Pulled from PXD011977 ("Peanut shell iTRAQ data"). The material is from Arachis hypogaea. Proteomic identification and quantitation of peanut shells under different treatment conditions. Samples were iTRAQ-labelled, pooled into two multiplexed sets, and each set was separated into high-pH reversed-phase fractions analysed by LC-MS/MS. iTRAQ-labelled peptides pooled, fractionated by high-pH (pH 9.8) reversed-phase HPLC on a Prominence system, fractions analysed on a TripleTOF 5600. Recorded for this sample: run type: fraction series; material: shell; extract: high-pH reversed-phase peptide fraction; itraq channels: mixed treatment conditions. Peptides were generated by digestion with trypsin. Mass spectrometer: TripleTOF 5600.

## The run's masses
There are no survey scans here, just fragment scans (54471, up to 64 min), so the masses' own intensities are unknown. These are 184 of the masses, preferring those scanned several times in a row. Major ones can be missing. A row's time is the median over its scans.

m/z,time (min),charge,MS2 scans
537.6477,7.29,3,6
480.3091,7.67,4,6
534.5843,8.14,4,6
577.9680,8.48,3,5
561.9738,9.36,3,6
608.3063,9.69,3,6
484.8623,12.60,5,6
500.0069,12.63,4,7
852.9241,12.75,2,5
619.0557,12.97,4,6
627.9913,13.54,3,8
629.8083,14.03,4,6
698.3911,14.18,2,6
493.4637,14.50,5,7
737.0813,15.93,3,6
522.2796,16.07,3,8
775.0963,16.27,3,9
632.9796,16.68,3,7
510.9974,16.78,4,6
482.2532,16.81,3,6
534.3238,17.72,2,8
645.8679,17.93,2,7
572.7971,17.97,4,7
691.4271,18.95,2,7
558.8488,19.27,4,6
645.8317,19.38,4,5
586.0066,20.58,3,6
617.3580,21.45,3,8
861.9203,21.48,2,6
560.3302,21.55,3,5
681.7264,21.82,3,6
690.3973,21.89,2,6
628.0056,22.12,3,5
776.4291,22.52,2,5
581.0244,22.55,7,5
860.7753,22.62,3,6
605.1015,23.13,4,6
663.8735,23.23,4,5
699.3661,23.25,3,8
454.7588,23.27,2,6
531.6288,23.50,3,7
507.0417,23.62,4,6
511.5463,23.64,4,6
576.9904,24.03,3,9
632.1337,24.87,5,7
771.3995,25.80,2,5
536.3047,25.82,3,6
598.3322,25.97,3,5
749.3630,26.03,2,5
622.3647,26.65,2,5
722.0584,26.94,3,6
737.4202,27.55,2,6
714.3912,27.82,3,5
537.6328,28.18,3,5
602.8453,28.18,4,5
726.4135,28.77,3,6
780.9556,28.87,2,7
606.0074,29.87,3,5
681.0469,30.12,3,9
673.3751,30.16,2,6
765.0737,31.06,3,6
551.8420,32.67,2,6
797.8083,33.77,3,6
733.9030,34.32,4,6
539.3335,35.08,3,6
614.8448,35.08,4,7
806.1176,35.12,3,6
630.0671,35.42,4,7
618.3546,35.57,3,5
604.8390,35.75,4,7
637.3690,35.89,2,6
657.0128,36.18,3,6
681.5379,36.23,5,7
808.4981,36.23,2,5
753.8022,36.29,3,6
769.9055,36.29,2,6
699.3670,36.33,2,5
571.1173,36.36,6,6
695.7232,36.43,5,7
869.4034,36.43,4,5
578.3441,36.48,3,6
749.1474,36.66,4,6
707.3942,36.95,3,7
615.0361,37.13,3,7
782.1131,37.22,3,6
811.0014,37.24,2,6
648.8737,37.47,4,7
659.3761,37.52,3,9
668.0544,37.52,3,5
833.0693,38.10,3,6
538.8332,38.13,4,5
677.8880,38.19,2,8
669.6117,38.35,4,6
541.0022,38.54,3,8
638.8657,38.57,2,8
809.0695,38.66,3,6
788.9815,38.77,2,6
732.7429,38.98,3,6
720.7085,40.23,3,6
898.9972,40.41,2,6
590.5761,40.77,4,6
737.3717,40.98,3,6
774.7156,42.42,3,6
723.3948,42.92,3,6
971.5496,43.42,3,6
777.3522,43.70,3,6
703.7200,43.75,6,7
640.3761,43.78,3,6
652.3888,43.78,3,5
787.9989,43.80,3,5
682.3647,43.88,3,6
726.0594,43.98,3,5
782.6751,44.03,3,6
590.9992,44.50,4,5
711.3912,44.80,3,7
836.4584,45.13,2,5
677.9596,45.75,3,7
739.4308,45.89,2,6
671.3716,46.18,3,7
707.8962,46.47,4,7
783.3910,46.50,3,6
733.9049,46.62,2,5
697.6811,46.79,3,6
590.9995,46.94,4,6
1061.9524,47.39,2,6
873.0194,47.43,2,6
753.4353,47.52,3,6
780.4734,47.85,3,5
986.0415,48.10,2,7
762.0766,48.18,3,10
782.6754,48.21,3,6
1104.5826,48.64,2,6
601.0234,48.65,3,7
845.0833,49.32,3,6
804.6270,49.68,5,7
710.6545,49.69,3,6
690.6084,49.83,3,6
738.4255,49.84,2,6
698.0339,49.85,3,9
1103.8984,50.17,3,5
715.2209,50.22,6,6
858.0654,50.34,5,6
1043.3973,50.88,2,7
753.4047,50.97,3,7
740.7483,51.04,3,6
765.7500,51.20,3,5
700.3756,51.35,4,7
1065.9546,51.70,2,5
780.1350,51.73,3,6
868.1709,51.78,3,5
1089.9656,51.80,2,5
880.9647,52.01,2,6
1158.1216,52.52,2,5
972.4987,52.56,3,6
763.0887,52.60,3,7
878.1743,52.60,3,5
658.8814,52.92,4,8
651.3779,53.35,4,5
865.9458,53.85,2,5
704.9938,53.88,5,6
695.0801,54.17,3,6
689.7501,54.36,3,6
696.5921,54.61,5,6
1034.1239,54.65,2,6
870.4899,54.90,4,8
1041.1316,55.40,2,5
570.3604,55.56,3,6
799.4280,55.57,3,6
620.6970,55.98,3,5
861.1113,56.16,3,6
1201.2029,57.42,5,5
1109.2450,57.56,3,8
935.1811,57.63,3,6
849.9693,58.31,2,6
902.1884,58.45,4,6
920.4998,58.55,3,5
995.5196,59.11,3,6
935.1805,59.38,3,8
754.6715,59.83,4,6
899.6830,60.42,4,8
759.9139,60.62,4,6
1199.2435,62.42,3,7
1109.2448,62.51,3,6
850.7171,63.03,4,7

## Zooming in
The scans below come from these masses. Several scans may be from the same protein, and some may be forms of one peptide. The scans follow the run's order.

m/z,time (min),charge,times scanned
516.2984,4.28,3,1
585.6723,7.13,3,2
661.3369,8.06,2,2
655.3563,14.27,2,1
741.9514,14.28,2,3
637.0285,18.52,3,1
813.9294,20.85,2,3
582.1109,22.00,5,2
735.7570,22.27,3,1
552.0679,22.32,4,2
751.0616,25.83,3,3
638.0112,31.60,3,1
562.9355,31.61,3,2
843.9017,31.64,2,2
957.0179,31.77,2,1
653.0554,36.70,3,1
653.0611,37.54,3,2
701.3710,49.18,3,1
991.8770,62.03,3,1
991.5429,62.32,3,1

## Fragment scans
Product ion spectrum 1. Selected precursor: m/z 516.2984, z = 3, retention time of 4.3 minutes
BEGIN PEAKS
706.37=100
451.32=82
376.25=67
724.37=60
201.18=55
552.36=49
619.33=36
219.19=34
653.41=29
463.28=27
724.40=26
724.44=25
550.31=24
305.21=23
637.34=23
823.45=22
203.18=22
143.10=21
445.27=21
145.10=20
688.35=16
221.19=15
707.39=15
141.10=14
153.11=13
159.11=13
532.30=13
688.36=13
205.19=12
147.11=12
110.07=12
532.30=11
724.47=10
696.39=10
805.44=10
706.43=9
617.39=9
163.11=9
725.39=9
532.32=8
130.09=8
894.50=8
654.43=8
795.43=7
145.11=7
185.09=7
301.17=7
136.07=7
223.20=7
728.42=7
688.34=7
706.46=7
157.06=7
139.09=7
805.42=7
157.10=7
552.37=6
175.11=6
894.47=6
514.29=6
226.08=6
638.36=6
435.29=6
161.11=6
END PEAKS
Peak labels: 305.21 [intact tag] | 376.25 [b1+] | 435.29 [a2+] | 445.27 [b2-H2O+] | 451.32 [y1+] | 463.28 [b2+] | 532.30 [b3-H2O+] | 550.31 [b3+] | 552.36 [y2+] | 619.33 [b4-H2O+] | 637.34 [b4+] | 653.41 [y3+] | 706.37 [b5-H2O+] | 706.43 [y4-H2O+] | 724.37 [b5+] | 724.44 [y4+] | 805.42 [b6-H2O+] | 823.45 [b6+] | 894.47 [b7+]
Peptide call: [iTRAQ8plex]-ASSSSVATTK[iTRAQ8plex], probability 0.99
Protein: Complex III subunit II (Ahy_A03g014535, A0A445DY18)

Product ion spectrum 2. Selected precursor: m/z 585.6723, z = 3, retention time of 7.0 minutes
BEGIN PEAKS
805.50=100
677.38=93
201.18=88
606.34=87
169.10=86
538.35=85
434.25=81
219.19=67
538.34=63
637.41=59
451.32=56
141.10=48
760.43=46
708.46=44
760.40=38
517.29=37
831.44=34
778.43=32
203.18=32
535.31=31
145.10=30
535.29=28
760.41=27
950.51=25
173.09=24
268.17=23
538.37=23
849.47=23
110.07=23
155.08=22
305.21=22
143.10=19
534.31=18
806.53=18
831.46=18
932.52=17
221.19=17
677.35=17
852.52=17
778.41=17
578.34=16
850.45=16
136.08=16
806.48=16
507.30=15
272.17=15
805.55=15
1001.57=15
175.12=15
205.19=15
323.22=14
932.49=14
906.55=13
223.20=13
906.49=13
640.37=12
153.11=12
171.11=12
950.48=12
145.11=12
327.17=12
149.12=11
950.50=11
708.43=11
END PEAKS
Peak labels: 145.10 [int(TA-CO)] | 155.08 [int(TA-H2O)] | 169.10 [int(PA)] | 171.11 [int(AV)] | 173.09 [int(TA)] | 268.17 [int(PAV)] | 434.25 [b1+] | 451.32 [y1+] | 507.30 [a2+] | 517.29 [b2-H2O+] | 538.35 [y2+] | 578.34 [a3+] | 606.34 [b3+] | 637.41 [y3+] | 677.38 [b4+] | 708.46 [y4+] | 760.41 [b5-H2O+] | 778.43 [b5+] | 805.50 [y5+] | 831.46 [b6-H2O+] | 849.47 [b6+] | 906.55 [y6+] | 932.49 [b7-H2O+] | 950.51 [b7+]
Peptide call: [iTRAQ8plex]-ETAATATPAVSK[iTRAQ8plex], probability 0.99
Protein: NADPH-protochlorophyllide oxidoreductase (Ahy_A08g040226, A0A445BZ81)

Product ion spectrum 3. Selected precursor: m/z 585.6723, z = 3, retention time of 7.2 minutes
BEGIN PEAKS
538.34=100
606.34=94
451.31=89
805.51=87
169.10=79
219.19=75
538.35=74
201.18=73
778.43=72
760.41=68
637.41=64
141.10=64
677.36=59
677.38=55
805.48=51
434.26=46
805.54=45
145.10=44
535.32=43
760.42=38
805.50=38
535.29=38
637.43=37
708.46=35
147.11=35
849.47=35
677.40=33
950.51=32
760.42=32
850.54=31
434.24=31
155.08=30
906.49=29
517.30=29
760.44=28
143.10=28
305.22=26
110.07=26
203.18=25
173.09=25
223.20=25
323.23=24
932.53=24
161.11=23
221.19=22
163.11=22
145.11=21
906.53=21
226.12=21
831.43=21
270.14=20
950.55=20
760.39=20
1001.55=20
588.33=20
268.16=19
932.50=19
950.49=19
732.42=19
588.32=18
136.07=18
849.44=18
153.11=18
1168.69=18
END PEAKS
Same precursor as scan 2 and at about the same time. Recurring here: scan 2's b5+, b6+, b7+, y1+, y2+, y3+, y4+ and y5+.
Peak labels: 305.22 [intact tag] | 434.26 [b1+] | 451.31 [y1+] | 517.30 [b2-H2O+] | 535.32 [b2+] | 538.35 [y2+] | 588.33 [b3-H2O+] | 606.34 [b3+] | 637.43 [y3+] | 677.38 [b4+] | 708.46 [y4+] | 760.42 [b5-H2O+] | 778.43 [b5+] | 805.51 [y5+] | 849.47 [b6+] | 932.50 [b7-H2O+] | 950.51 [b7+]
Peptide call: [iTRAQ8plex]-ETAATATPAVSK[iTRAQ8plex], probability 0.99
Protein: NADPH-protochlorophyllide oxidoreductase (Ahy_A08g040226, A0A445BZ81)

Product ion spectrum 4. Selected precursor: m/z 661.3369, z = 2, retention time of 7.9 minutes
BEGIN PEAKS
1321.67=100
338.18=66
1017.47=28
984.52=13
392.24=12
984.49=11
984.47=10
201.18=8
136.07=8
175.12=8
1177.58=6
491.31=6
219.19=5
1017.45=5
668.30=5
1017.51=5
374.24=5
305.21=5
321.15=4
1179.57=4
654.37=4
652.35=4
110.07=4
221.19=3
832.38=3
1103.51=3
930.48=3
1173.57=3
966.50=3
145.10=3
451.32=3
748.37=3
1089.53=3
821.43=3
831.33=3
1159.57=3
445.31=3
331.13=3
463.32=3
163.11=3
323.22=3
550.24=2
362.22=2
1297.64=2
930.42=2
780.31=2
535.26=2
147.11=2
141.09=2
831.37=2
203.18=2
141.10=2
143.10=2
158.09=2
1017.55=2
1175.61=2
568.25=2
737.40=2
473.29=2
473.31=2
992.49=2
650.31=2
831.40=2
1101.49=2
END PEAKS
Peak labels: 136.07 [Y immonium] | 158.09 [y1-NH3+] | 175.12 [y1+] | 321.15 [y2-NH3+] | 331.13 [int(TGGD)] | 338.18 [y2+] | 392.24 [b1+] | 463.32 [a2+] | 473.31 [b2-H2O+] | 491.31 [b2+] | 654.37 [b3+] | 668.30 [y6+] | 831.37 [y7+] | 930.42 [y8+] | 966.50 [b7-H2O+] | 984.49 [b7+] | 1321.67 [precursor+]
Peptide call: [iTRAQ8plex]-SVYTGGDYR, probability 0.99
Protein: Complex III subunit II (Ahy_A03g014535, A0A445DY18)

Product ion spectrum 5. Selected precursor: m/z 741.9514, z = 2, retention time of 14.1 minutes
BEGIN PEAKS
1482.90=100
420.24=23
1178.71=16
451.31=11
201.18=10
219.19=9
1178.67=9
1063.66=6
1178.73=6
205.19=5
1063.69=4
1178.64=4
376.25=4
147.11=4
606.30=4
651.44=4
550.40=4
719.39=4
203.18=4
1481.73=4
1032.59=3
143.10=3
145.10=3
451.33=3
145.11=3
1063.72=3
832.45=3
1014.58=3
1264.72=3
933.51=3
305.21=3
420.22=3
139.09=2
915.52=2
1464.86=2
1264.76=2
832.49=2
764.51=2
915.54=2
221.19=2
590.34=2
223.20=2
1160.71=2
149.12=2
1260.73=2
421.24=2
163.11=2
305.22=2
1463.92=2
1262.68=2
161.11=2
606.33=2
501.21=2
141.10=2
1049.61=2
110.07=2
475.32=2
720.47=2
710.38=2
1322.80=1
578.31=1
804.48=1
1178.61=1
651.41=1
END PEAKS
Peak labels: 376.25 [b1+] | 451.31 [y1+] | 475.32 [b2+] | 590.34 [b3+] | 719.39 [b4+] | 764.51 [y4+] | 1014.58 [b7-H2O+] | 1032.59 [b7+] | 1482.90 [precursor+]
Peptide call: [iTRAQ8plex]-AVDEVTLK[iTRAQ8plex], probability 0.90
Protein: Complex III subunit II (Ahy_A03g014535, A0A445DY18)

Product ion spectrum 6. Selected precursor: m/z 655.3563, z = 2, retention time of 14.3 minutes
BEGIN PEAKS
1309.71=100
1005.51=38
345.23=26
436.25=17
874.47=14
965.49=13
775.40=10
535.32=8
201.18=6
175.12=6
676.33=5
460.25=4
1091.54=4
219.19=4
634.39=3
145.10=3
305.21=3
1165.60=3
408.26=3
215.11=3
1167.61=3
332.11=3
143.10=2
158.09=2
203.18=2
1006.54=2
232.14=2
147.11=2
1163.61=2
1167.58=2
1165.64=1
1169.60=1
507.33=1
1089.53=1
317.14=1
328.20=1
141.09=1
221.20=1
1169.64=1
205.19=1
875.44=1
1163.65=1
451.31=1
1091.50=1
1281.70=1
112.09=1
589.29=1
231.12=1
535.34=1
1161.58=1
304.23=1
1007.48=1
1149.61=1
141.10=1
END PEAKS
Peak labels: 112.09 [R-NH3 immonium] | 158.09 [y1-NH3+] | 175.12 [y1+] | 215.11 [y2-NH3+] | 232.14 [y2+] | 305.21 [intact tag] | 328.20 [y3-NH3+] | 332.11 [int(SED)] | 345.23 [y3+] | 408.26 [a1+] | 436.25 [b1+] | 460.25 [y4+] | 507.33 [a2+] | 535.32 [b2+] | 589.29 [y5+] | 634.39 [b3+] | 676.33 [y6+] | 775.40 [y7+] | 874.47 [y8+] | 965.49 [b6+] | 1309.71 [precursor+]
Peptide call: [iTRAQ8plex]-MVVSEDIGR, probability 0.99
Protein: Complex III subunit II (Ahy_A03g014535, A0A445DY18)

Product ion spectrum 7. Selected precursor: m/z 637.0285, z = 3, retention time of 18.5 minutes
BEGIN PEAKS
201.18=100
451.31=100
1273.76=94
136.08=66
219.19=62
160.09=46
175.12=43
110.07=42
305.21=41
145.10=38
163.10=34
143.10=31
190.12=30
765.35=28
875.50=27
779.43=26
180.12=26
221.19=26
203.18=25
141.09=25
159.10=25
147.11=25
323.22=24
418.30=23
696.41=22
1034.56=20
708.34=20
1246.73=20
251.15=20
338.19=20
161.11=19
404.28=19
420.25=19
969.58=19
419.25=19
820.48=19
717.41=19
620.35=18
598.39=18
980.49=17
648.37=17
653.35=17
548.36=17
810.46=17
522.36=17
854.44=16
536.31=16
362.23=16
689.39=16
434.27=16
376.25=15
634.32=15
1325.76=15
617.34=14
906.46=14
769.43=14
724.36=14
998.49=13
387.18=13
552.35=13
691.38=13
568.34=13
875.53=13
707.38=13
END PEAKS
Peak labels: 305.21 [intact tag] | 418.30 [b1+] | 451.31 [y1+] | 536.31 [y7-H2O++] | 552.35 [y2+] | 620.35 [b3+] | 689.39 [b4-H2O+] | 707.38 [b4+] | 820.48 [b5+] | 875.50 [y5+] | 1034.56 [b7+]
Peptide call: [iTRAQ8plex]-ISDSLVDPPETK[iTRAQ8plex], probability 0.60
Protein: Probable UDP-N-acetylglucosamine--peptide N-acetylglucosaminyltransferase SPINDLY (Ahy_A02g005649, A0A445E7U7), if the peptide is right

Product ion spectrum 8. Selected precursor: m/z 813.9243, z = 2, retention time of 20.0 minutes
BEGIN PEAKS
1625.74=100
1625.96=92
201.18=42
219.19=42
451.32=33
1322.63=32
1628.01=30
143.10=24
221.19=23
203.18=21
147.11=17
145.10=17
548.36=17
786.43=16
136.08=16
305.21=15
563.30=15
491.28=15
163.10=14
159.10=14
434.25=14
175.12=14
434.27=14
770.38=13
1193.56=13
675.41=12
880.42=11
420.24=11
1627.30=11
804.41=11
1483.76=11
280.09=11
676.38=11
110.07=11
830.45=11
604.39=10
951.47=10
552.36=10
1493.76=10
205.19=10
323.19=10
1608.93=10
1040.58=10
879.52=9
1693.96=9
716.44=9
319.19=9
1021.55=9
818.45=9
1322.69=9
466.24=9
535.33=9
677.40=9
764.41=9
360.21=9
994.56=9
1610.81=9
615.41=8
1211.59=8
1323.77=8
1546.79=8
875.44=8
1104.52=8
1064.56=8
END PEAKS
Peak labels: 136.08 [Y immonium] | 175.12 [y1+] | 434.25 [b1+] | 466.24 [y3+] | 563.30 [b2+] | 676.38 [b3+] | 818.45 [b5+] | 880.42 [y7+] | 1193.56 [y10+]
Peptide call: [iTRAQ8plex]-EEIAALDDYQR, probability 0.90
Protein: Protein SIEVE ELEMENT OCCLUSION B (Ahy_B09g097957, A0A444XQB3)

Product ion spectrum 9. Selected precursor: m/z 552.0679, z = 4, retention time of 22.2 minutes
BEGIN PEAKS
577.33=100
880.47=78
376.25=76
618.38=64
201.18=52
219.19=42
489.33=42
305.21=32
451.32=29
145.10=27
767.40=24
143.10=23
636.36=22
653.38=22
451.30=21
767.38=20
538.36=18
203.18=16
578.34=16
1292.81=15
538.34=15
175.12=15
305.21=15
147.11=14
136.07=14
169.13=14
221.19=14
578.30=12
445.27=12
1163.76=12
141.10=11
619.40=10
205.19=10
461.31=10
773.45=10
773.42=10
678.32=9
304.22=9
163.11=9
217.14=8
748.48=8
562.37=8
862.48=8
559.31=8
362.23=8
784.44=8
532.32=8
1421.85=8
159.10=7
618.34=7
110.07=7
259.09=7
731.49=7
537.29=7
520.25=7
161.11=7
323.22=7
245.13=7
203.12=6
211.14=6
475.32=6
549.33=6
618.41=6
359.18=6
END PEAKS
Peak labels: 305.21 [intact tag] | 376.25 [b1+] | 451.32 [y1+] | 489.33 [b2+] | 538.36 [y2+] | 618.38 [b3+] | 636.36 [y3-NH3+] | 653.38 [y3+] | 767.38 [y4-NH3+] | 1163.76 [b5+] | 1292.81 [b6+] | 1421.85 [b7+]
Peptide call: [iTRAQ8plex]-ALEIK[iTRAQ8plex]EEMDSK[iTRAQ8plex], probability 0.99
Protein: Pentatricopeptide repeat-containing protein (Ahy_A08g038007, A0A445BSL7)

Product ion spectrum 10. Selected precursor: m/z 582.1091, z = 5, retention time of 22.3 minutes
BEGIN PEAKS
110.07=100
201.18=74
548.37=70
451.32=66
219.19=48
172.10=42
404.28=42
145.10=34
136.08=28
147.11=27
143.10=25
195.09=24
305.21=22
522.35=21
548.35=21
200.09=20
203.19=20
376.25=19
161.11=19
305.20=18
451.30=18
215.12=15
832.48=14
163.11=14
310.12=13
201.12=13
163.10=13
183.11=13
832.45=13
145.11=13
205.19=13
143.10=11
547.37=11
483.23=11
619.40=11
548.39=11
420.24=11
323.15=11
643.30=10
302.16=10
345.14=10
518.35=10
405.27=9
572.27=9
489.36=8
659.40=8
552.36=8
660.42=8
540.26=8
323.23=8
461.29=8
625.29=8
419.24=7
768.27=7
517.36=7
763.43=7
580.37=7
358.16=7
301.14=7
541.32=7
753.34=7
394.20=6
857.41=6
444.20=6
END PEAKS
Peak labels: 110.07 [H immonium] | 305.21 [intact tag] | 323.15 [int(GHQ)] | 404.28 [b1+] | 451.32 [y1+] | 517.36 [b2+] | 522.35 [y2+] | 659.40 [y3+]
Peptide call: [iTRAQ8plex]-VIAEDLHGDLDDDIGHQVHAK[iTRAQ8plex] picked at isotope +1, probability 0.25; or [iTRAQ8plex]-VIAEDLHGDLDDDIGHQ[Deamidated]VHAK[iTRAQ8plex], probability 0.05
Either deamidation, or the instrument picked a heavier isotope.
Protein: K Homology domain-containing protein (Ahy_B10g105540, A0A444X8C6), if the peptide is right

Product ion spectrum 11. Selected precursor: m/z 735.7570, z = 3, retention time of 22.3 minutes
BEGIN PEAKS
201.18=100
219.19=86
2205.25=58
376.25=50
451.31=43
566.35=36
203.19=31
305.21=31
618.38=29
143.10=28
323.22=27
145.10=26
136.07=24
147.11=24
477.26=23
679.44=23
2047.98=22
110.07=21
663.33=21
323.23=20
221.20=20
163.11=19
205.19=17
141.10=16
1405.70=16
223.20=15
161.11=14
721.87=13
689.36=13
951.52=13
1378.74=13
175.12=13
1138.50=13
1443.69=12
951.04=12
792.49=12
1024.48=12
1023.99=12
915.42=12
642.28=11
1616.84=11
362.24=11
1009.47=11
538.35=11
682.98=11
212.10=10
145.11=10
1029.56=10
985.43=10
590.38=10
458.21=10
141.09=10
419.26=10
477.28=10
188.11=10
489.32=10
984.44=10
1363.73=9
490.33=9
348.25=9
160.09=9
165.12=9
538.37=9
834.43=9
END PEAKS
Same neutral mass as scan 9, in a different charge state and at about the same time. Shared peaks include scan 9's b1+, b3+, y1+ and y2+.
Peak labels: 305.21 [intact tag] | 348.25 [a1+] | 376.25 [b1+] | 451.31 [y1+] | 538.35 [y2+] | 590.38 [a3+] | 618.38 [b3+] | 1024.48 [y6-H2O+] | 2205.25 [precursor+]
Peptide call: [iTRAQ8plex]-ALEIK[iTRAQ8plex]EEMDSK[iTRAQ8plex], probability 0.90
Protein: Pentatricopeptide repeat-containing protein (Ahy_A08g038007, A0A445BSL7)

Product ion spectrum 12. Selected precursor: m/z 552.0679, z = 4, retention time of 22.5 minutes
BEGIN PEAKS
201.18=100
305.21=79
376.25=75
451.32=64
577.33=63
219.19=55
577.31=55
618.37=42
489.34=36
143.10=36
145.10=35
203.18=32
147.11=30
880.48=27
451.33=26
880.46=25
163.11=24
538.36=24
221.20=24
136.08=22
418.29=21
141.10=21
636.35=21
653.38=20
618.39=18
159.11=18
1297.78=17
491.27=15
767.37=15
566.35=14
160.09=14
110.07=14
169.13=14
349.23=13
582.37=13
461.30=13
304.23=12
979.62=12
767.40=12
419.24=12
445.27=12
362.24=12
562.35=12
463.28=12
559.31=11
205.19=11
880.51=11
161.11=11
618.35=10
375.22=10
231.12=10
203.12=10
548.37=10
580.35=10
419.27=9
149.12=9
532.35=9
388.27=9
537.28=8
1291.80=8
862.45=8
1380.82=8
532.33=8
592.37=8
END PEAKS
The same precursor as scan 9 and at about the same time. Shared peaks include scan 9's b1+, b2+, b3+, y1+, y2+ and y3+.
Peak labels: 376.25 [b1+] | 451.32 [y1+] | 489.34 [b2+] | 538.36 [y2+] | 582.37 [b5++] | 618.37 [b3+] | 636.35 [y3-NH3+] | 653.38 [y3+] | 767.40 [y4-NH3+]
Peptide call: [iTRAQ8plex]-ALEIK[iTRAQ8plex]EEMDSK[iTRAQ8plex], probability 0.99
Protein: Pentatricopeptide repeat-containing protein (Ahy_A08g038007, A0A445BSL7)

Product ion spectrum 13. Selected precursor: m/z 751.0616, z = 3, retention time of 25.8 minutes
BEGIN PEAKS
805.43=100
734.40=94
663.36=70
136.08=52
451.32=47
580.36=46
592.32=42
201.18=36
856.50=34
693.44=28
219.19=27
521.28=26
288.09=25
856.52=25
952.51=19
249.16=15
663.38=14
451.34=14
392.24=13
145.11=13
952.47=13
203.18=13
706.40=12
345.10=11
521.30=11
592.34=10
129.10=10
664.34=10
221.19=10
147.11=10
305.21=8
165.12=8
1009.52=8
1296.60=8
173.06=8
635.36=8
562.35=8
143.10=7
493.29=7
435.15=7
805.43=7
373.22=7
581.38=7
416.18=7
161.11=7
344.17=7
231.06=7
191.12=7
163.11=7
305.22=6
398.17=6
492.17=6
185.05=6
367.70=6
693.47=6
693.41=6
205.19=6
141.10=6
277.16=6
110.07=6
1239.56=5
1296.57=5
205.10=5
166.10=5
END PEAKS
Peak labels: 136.08 [Y immonium] | 173.06 [int(GN[Deamidated])] | 205.10 [int(FG)] | 231.06 [int(N[Deamidated]D)] | 345.10 [int(GN[Deamidated]DG)] | 392.24 [b1+] | 435.15 [int(FGN[Deamidated]D)] | 451.32 [y1+] | 493.29 [a2+] | 521.28 [b2+] | 562.35 [y2-H2O+] | 580.36 [y2+] | 592.32 [b3+] | 635.36 [a4+] | 663.36 [b4+] | 693.44 [y3+] | 734.40 [b5+] | 805.43 [b6+] | 856.50 [y4+] | 952.51 [b7+] | 1009.52 [b8+] | 1296.60 [b11+]
Peptide call: [iTRAQ8plex]-SEAAAAFGN[Deamidated]DGVYLEK[iTRAQ8plex], probability 0.90
Protein: biotin carboxylase (Ahy_A03g013369, A0A445DVB4)

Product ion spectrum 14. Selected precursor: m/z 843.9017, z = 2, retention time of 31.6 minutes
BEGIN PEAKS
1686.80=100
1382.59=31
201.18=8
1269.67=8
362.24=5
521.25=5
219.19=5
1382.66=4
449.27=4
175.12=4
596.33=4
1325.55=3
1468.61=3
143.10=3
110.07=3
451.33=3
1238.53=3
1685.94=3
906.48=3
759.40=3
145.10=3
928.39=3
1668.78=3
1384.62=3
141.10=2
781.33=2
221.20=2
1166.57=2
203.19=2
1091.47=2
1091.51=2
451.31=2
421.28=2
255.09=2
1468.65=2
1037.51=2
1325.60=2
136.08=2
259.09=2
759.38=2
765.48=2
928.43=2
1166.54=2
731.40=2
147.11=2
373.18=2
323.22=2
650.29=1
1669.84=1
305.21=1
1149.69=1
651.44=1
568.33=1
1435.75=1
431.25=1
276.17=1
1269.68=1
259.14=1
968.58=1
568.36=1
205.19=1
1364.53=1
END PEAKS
Peak labels: 136.08 [Y immonium] | 175.12 [y1+] | 259.14 [y2-NH3+] | 276.17 [y2+] | 305.21 [intact tag] | 362.24 [b1+] | 373.18 [y3-NH3+] | 421.28 [a2+] | 431.25 [b2-H2O+] | 449.27 [b2+] | 521.25 [y4+] | 568.33 [a3+] | 596.33 [b3+] | 650.29 [y5+] | 731.40 [a4+] | 759.40 [b4+] | 781.33 [y6+] | 906.48 [b5+] | 928.39 [y7+] | 1037.51 [b6+] | 1091.47 [y8+] | 1166.54 [b7+] | 1238.53 [y9+] | 1325.55 [y10+] | 1686.80 [precursor+]
Peptide call: [iTRAQ8plex]-GSFYFMEMNTR, probability 0.99
Protein: biotin carboxylase (Ahy_A03g013369, A0A445DVB4)

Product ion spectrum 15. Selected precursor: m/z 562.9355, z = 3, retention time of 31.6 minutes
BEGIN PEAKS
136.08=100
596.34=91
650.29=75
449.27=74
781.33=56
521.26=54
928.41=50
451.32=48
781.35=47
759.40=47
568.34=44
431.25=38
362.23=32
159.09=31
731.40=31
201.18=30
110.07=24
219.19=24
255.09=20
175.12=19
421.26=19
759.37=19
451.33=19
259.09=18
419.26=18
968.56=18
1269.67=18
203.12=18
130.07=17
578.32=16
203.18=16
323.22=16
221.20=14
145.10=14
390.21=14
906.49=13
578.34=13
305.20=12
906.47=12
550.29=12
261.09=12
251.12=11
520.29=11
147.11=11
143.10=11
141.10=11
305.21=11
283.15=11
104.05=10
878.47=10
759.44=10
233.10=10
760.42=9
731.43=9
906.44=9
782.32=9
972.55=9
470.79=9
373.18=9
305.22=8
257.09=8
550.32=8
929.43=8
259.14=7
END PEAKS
The same neutral mass as scan 14, in a different charge state and at about the same time. Recurring here: scan 14's b3+, b4+, b5+, y1+, y4+, y5+, y6+ and y7+.
Peak labels: 104.05 [M immonium] | 136.08 [Y immonium] | 175.12 [y1+] | 233.10 [int(ME-CO)] | 259.14 [y2-NH3+] | 261.09 [int(ME)] | 362.23 [b1+] | 373.18 [y3-NH3+] | 390.21 [y3+] | 431.25 [b2-H2O+] | 449.27 [b2+] | 521.26 [y4+] | 568.34 [a3+] | 578.32 [b3-H2O+] | 596.34 [b3+] | 650.29 [y5+] | 759.40 [b4+] | 781.33 [y6+] | 878.47 [a5+] | 906.47 [b5+] | 928.41 [y7+]
Peptide call: [iTRAQ8plex]-GSFYFMEMNTR, probability 0.99
Protein: biotin carboxylase (Ahy_A03g013369, A0A445DVB4)

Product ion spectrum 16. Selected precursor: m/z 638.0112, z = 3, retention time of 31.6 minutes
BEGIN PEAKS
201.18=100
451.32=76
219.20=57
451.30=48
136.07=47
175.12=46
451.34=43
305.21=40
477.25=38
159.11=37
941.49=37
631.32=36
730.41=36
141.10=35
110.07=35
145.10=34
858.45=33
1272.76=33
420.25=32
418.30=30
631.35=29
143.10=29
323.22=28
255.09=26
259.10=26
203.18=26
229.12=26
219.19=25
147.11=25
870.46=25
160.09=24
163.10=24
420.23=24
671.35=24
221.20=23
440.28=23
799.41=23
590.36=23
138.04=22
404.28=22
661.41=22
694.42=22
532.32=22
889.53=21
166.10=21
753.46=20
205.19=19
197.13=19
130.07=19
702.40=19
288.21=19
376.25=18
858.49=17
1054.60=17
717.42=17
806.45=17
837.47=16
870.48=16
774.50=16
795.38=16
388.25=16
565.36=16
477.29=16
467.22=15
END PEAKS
Peak labels: 175.12 [y1+] | 305.21 [intact tag] | 420.25 [b1+] | 477.25 [b2+] | 631.35 [b4+] | 671.35 [y5+] | 730.41 [b5+] | 799.41 [y6+] | 858.45 [b6+] | 870.46 [y7+] | 941.49 [y8+]
Peptide call: [iTRAQ8plex]-DGPGVQIAAQTFTFR, probability 0.99
Protein: non-specific serine/threonine protein kinase (A0A290FZZ9)

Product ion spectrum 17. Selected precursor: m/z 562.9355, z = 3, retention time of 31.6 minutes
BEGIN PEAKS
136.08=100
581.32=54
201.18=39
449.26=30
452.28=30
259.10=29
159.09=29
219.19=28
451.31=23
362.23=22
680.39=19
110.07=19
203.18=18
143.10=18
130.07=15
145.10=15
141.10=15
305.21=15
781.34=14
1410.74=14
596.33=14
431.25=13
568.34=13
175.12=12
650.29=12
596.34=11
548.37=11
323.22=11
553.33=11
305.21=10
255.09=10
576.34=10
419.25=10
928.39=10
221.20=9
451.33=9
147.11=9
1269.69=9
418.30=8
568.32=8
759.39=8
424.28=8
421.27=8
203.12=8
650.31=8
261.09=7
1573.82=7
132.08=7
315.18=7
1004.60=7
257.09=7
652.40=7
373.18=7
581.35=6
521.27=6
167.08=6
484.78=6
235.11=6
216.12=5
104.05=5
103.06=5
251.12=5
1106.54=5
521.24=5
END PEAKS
The same precursor as scan 15 and at about the same time. Recurring here: scan 15's b2+, b3+, b4+, y1+, y4+, y5+, y6+ and y7+.
Peak labels: 104.05 [M immonium] | 136.08 [Y immonium] | 175.12 [y1+] | 305.21 [intact tag] | 362.23 [b1+] | 373.18 [y3-NH3+] | 421.27 [a2+] | 431.25 [b2-H2O+] | 449.26 [b2+] | 521.24 [y4+] | 568.34 [a3+] | 596.34 [b3+] | 650.29 [y5+] | 759.39 [b4+] | 781.34 [y6+] | 928.39 [y7+]
Peptide call: [iTRAQ8plex]-GSFYFMEMNTR, probability 0.99
Protein: biotin carboxylase (Ahy_A03g013369, A0A445DVB4)

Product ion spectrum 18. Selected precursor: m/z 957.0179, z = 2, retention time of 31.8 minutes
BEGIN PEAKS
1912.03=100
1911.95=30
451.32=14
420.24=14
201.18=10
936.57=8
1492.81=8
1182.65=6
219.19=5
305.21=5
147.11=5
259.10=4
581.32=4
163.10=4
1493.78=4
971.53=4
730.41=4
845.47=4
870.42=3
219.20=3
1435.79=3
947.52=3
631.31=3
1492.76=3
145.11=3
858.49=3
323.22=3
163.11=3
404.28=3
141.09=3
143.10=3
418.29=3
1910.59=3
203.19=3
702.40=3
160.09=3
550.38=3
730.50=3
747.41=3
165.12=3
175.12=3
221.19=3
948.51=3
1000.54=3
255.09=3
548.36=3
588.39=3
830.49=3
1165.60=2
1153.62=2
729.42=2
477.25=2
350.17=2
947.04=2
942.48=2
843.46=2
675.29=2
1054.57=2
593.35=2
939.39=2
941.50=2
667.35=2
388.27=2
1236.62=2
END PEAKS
Peak labels: 175.12 [y1+] | 420.24 [b1+] | 730.41 [b5+] | 941.50 [y8+] | 947.52 [precursor-H2O++] | 971.53 [b7+] | 1054.57 [y9+] | 1165.60 [y10-NH3+] | 1182.65 [y10+] | 1435.79 [y13+] | 1492.81 [y14+]
Peptide call: [iTRAQ8plex]-DGPGVQIAAQTFTFR picked at isotope +1, probability 0.80
Protein: non-specific serine/threonine protein kinase (A0A290FZZ9), if the peptide is right

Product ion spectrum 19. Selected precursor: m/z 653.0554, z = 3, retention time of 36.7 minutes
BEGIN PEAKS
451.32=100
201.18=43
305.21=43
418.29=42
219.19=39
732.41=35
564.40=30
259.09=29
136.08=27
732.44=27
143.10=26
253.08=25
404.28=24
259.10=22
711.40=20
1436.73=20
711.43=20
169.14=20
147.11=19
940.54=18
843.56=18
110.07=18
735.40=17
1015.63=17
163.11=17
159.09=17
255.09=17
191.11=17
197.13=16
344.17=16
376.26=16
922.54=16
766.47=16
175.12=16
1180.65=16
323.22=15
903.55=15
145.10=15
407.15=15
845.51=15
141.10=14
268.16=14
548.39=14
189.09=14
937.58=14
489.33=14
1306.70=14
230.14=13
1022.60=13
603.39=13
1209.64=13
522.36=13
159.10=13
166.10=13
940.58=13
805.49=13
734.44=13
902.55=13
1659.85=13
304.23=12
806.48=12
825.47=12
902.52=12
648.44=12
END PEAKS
Peak labels: 305.21 [intact tag] | 418.29 [b1+] | 451.32 [y1+] | 489.33 [b2+] | 564.40 [y2+] | 603.39 [b3+] | 711.43 [y3+] | 732.41 [b4+] | 845.51 [b5+] | 902.52 [b6+]
Peptide call: [iTRAQ8plex]-LANEIGFPVM[Oxidation]IK[iTRAQ8plex] picked at isotope +1, probability 0.99
Protein: biotin carboxylase (Ahy_A03g013369, A0A445DVB4)

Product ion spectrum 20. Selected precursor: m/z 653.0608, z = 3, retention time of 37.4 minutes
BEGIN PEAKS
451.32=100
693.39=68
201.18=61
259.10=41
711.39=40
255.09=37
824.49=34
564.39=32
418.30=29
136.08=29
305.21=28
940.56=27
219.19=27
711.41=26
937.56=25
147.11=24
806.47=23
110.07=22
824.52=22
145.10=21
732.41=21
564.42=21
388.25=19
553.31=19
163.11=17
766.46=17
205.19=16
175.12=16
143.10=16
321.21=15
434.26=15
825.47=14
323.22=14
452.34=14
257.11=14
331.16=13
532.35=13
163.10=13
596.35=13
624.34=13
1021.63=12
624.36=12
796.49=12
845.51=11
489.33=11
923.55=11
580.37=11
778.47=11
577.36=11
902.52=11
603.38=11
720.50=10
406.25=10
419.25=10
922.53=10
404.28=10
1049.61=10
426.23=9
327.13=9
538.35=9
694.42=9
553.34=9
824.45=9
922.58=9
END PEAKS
Peak labels: 305.21 [intact tag] | 418.30 [b1+] | 451.32 [y1+] | 489.33 [b2+] | 564.39 [y2+] | 603.38 [b3+] | 694.42 [y3-NH3+] | 732.41 [b4+] | 845.51 [b5+] | 902.52 [b6+]
Peptide call: [iTRAQ8plex]-LANEIGFPVM[Oxidation]IK[iTRAQ8plex] picked at isotope +1, probability 0.98
Protein: biotin carboxylase (Ahy_A03g013369, A0A445DVB4)

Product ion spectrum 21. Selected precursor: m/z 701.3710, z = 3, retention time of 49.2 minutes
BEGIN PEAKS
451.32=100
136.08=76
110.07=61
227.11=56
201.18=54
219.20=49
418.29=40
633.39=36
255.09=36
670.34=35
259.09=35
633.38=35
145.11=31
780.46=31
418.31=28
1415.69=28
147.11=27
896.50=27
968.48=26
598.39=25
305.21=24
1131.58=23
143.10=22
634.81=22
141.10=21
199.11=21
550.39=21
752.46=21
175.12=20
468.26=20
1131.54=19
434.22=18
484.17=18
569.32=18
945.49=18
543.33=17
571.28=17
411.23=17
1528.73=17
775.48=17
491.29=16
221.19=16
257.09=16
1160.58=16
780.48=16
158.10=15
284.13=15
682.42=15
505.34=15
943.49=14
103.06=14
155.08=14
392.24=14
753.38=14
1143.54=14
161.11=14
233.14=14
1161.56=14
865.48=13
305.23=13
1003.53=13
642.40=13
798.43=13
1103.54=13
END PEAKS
Peak labels: -
Peptide call: no peptide assigned

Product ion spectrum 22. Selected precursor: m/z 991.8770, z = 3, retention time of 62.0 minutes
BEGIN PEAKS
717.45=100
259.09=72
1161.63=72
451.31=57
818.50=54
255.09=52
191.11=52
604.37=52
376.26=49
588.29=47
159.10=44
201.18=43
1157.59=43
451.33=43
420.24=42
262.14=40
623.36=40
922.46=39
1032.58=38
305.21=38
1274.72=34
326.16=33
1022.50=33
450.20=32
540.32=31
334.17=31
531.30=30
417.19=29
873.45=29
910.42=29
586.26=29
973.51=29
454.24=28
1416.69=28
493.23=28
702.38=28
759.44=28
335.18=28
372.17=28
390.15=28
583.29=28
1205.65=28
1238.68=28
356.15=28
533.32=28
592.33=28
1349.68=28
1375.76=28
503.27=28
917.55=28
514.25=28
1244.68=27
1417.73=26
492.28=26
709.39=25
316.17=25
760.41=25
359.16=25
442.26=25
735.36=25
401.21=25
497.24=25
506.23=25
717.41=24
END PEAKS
Peak labels: 376.26 [b1+] | 514.25 [y4-NH3+] | 604.37 [b3+] | 717.45 [b4+] | 818.50 [b5+] | 873.45 [y7+] | 917.55 [b6+] | 1032.58 [b7+] | 1157.59 [y10+] | 1161.63 [b8+] | 1274.72 [b9+] | 1416.69 [y13+]
Peptide call: [iTRAQ8plex]-AIDITVN[Deamidated]ELLAVATSGQVDQVQLDR, probability 0.90
Protein: Complex III subunit II (Ahy_A03g014535, A0A445DY18)

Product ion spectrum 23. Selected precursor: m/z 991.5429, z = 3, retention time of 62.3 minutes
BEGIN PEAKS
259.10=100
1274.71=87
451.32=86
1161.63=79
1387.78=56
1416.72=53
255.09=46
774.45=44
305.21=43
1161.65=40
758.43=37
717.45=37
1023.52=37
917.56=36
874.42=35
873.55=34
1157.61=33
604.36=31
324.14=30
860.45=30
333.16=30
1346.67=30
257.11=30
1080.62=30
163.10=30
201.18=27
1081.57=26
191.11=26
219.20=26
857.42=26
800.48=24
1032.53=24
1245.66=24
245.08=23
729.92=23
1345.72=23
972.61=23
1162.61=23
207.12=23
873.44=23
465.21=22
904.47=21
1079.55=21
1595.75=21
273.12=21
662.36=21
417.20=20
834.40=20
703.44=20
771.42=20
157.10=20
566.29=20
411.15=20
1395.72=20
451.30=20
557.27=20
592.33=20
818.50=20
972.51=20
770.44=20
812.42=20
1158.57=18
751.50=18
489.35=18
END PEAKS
Relative to scan 22, the neutral mass is about 1.00 Da lighter. The peaks in common include scan 22's b3+, b4+, b5+, b6+, y7+, y10+ and y13+.
Peak labels: 273.12 [y2-NH3+] | 305.21 [intact tag] | 604.36 [b3+] | 717.45 [b4+] | 758.43 [y6+] | 800.48 [b5-H2O+] | 818.50 [b5+] | 873.44 [y7+] | 917.56 [b6+] | 972.51 [y8+] | 1157.61 [y10+] | 1416.72 [y13+]
Peptide call: [iTRAQ8plex]-AIDITVNELLAVATSGQVDQVQLDR, probability 0.90
Protein: Complex III subunit II (Ahy_A03g014535, A0A445DY18)

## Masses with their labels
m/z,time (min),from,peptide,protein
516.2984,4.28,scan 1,[iTRAQ8plex]-ASSSSVATTK[iTRAQ8plex],Complex III subunit II (A0A445DY18)
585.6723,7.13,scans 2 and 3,[iTRAQ8plex]-ETAATATPAVSK[iTRAQ8plex],NADPH-protochlorophyllide oxidoreductase (A0A445BZ81)
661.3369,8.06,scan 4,[iTRAQ8plex]-SVYTGGDYR,Complex III subunit II (A0A445DY18)
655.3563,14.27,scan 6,[iTRAQ8plex]-MVVSEDIGR,Complex III subunit II (A0A445DY18)
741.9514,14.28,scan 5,[iTRAQ8plex]-AVDEVTLK[iTRAQ8plex],Complex III subunit II (A0A445DY18)
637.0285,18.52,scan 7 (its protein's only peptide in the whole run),[iTRAQ8plex]-ISDSLVDPPETK[iTRAQ8plex] (uncertain),"Probable UDP-N-acetylglucosamine--peptide N-acetylglucosaminyltransferase SPINDLY (A0A445E7U7), if the peptide is right (rests on one peptide)"
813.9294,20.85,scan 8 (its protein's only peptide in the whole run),[iTRAQ8plex]-EEIAALDDYQR,Protein SIEVE ELEMENT OCCLUSION B (A0A444XQB3) (rests on one peptide)
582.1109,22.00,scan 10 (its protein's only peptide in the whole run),[iTRAQ8plex]-VIAEDLHGDLDDDIGHQVHAK[iTRAQ8plex] picked at isotope +1 (only a guess),"K Homology domain-containing protein (A0A444X8C6), if the peptide is right (rests on one peptide)"
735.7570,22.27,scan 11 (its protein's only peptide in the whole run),[iTRAQ8plex]-ALEIK[iTRAQ8plex]EEMDSK[iTRAQ8plex],Pentatricopeptide repeat-containing protein (A0A445BSL7) (rests on one peptide)
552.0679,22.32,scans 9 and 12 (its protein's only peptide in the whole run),[iTRAQ8plex]-ALEIK[iTRAQ8plex]EEMDSK[iTRAQ8plex],Pentatricopeptide repeat-containing protein (A0A445BSL7) (rests on one peptide)
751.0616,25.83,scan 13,[iTRAQ8plex]-SEAAAAFGN[Deamidated]DGVYLEK[iTRAQ8plex],biotin carboxylase (A0A445DVB4)
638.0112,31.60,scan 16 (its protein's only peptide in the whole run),[iTRAQ8plex]-DGPGVQIAAQTFTFR,non-specific serine/threonine protein kinase (A0A290FZZ9) (rests on one peptide)
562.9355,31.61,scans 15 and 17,[iTRAQ8plex]-GSFYFMEMNTR,biotin carboxylase (A0A445DVB4)
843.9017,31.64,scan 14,[iTRAQ8plex]-GSFYFMEMNTR,biotin carboxylase (A0A445DVB4)
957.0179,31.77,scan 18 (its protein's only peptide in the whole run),[iTRAQ8plex]-DGPGVQIAAQTFTFR picked at isotope +1 (uncertain),"non-specific serine/threonine protein kinase (A0A290FZZ9), if the peptide is right (rests on one peptide)"
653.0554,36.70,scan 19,[iTRAQ8plex]-LANEIGFPVM[Oxidation]IK[iTRAQ8plex] picked at isotope +1,biotin carboxylase (A0A445DVB4)
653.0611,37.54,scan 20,[iTRAQ8plex]-LANEIGFPVM[Oxidation]IK[iTRAQ8plex] picked at isotope +1,biotin carboxylase (A0A445DVB4)
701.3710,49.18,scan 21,not assigned,-
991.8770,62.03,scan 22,[iTRAQ8plex]-AIDITVN[Deamidated]ELLAVATSGQVDQVQLDR,Complex III subunit II (A0A445DY18)
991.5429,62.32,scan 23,[iTRAQ8plex]-AIDITVNELLAVATSGQVDQVQLDR,Complex III subunit II (A0A445DY18)

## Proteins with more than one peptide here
- Scans 1, 4, 5, 6, 22 and 23: 5 peptides of Complex III subunit II (Ahy_A03g014535, A0A445DY18). These scans cover residues 27-36, 294-302, 404-428, 445-453 and 470-477 of its 515 residues.
- Scans 13, 14, 15, 17, 19 and 20: 3 peptides of biotin carboxylase (Ahy_A03g013369, A0A445DVB4). These scans cover residues 314-325, 353-368 and 449-459 of its 637 residues.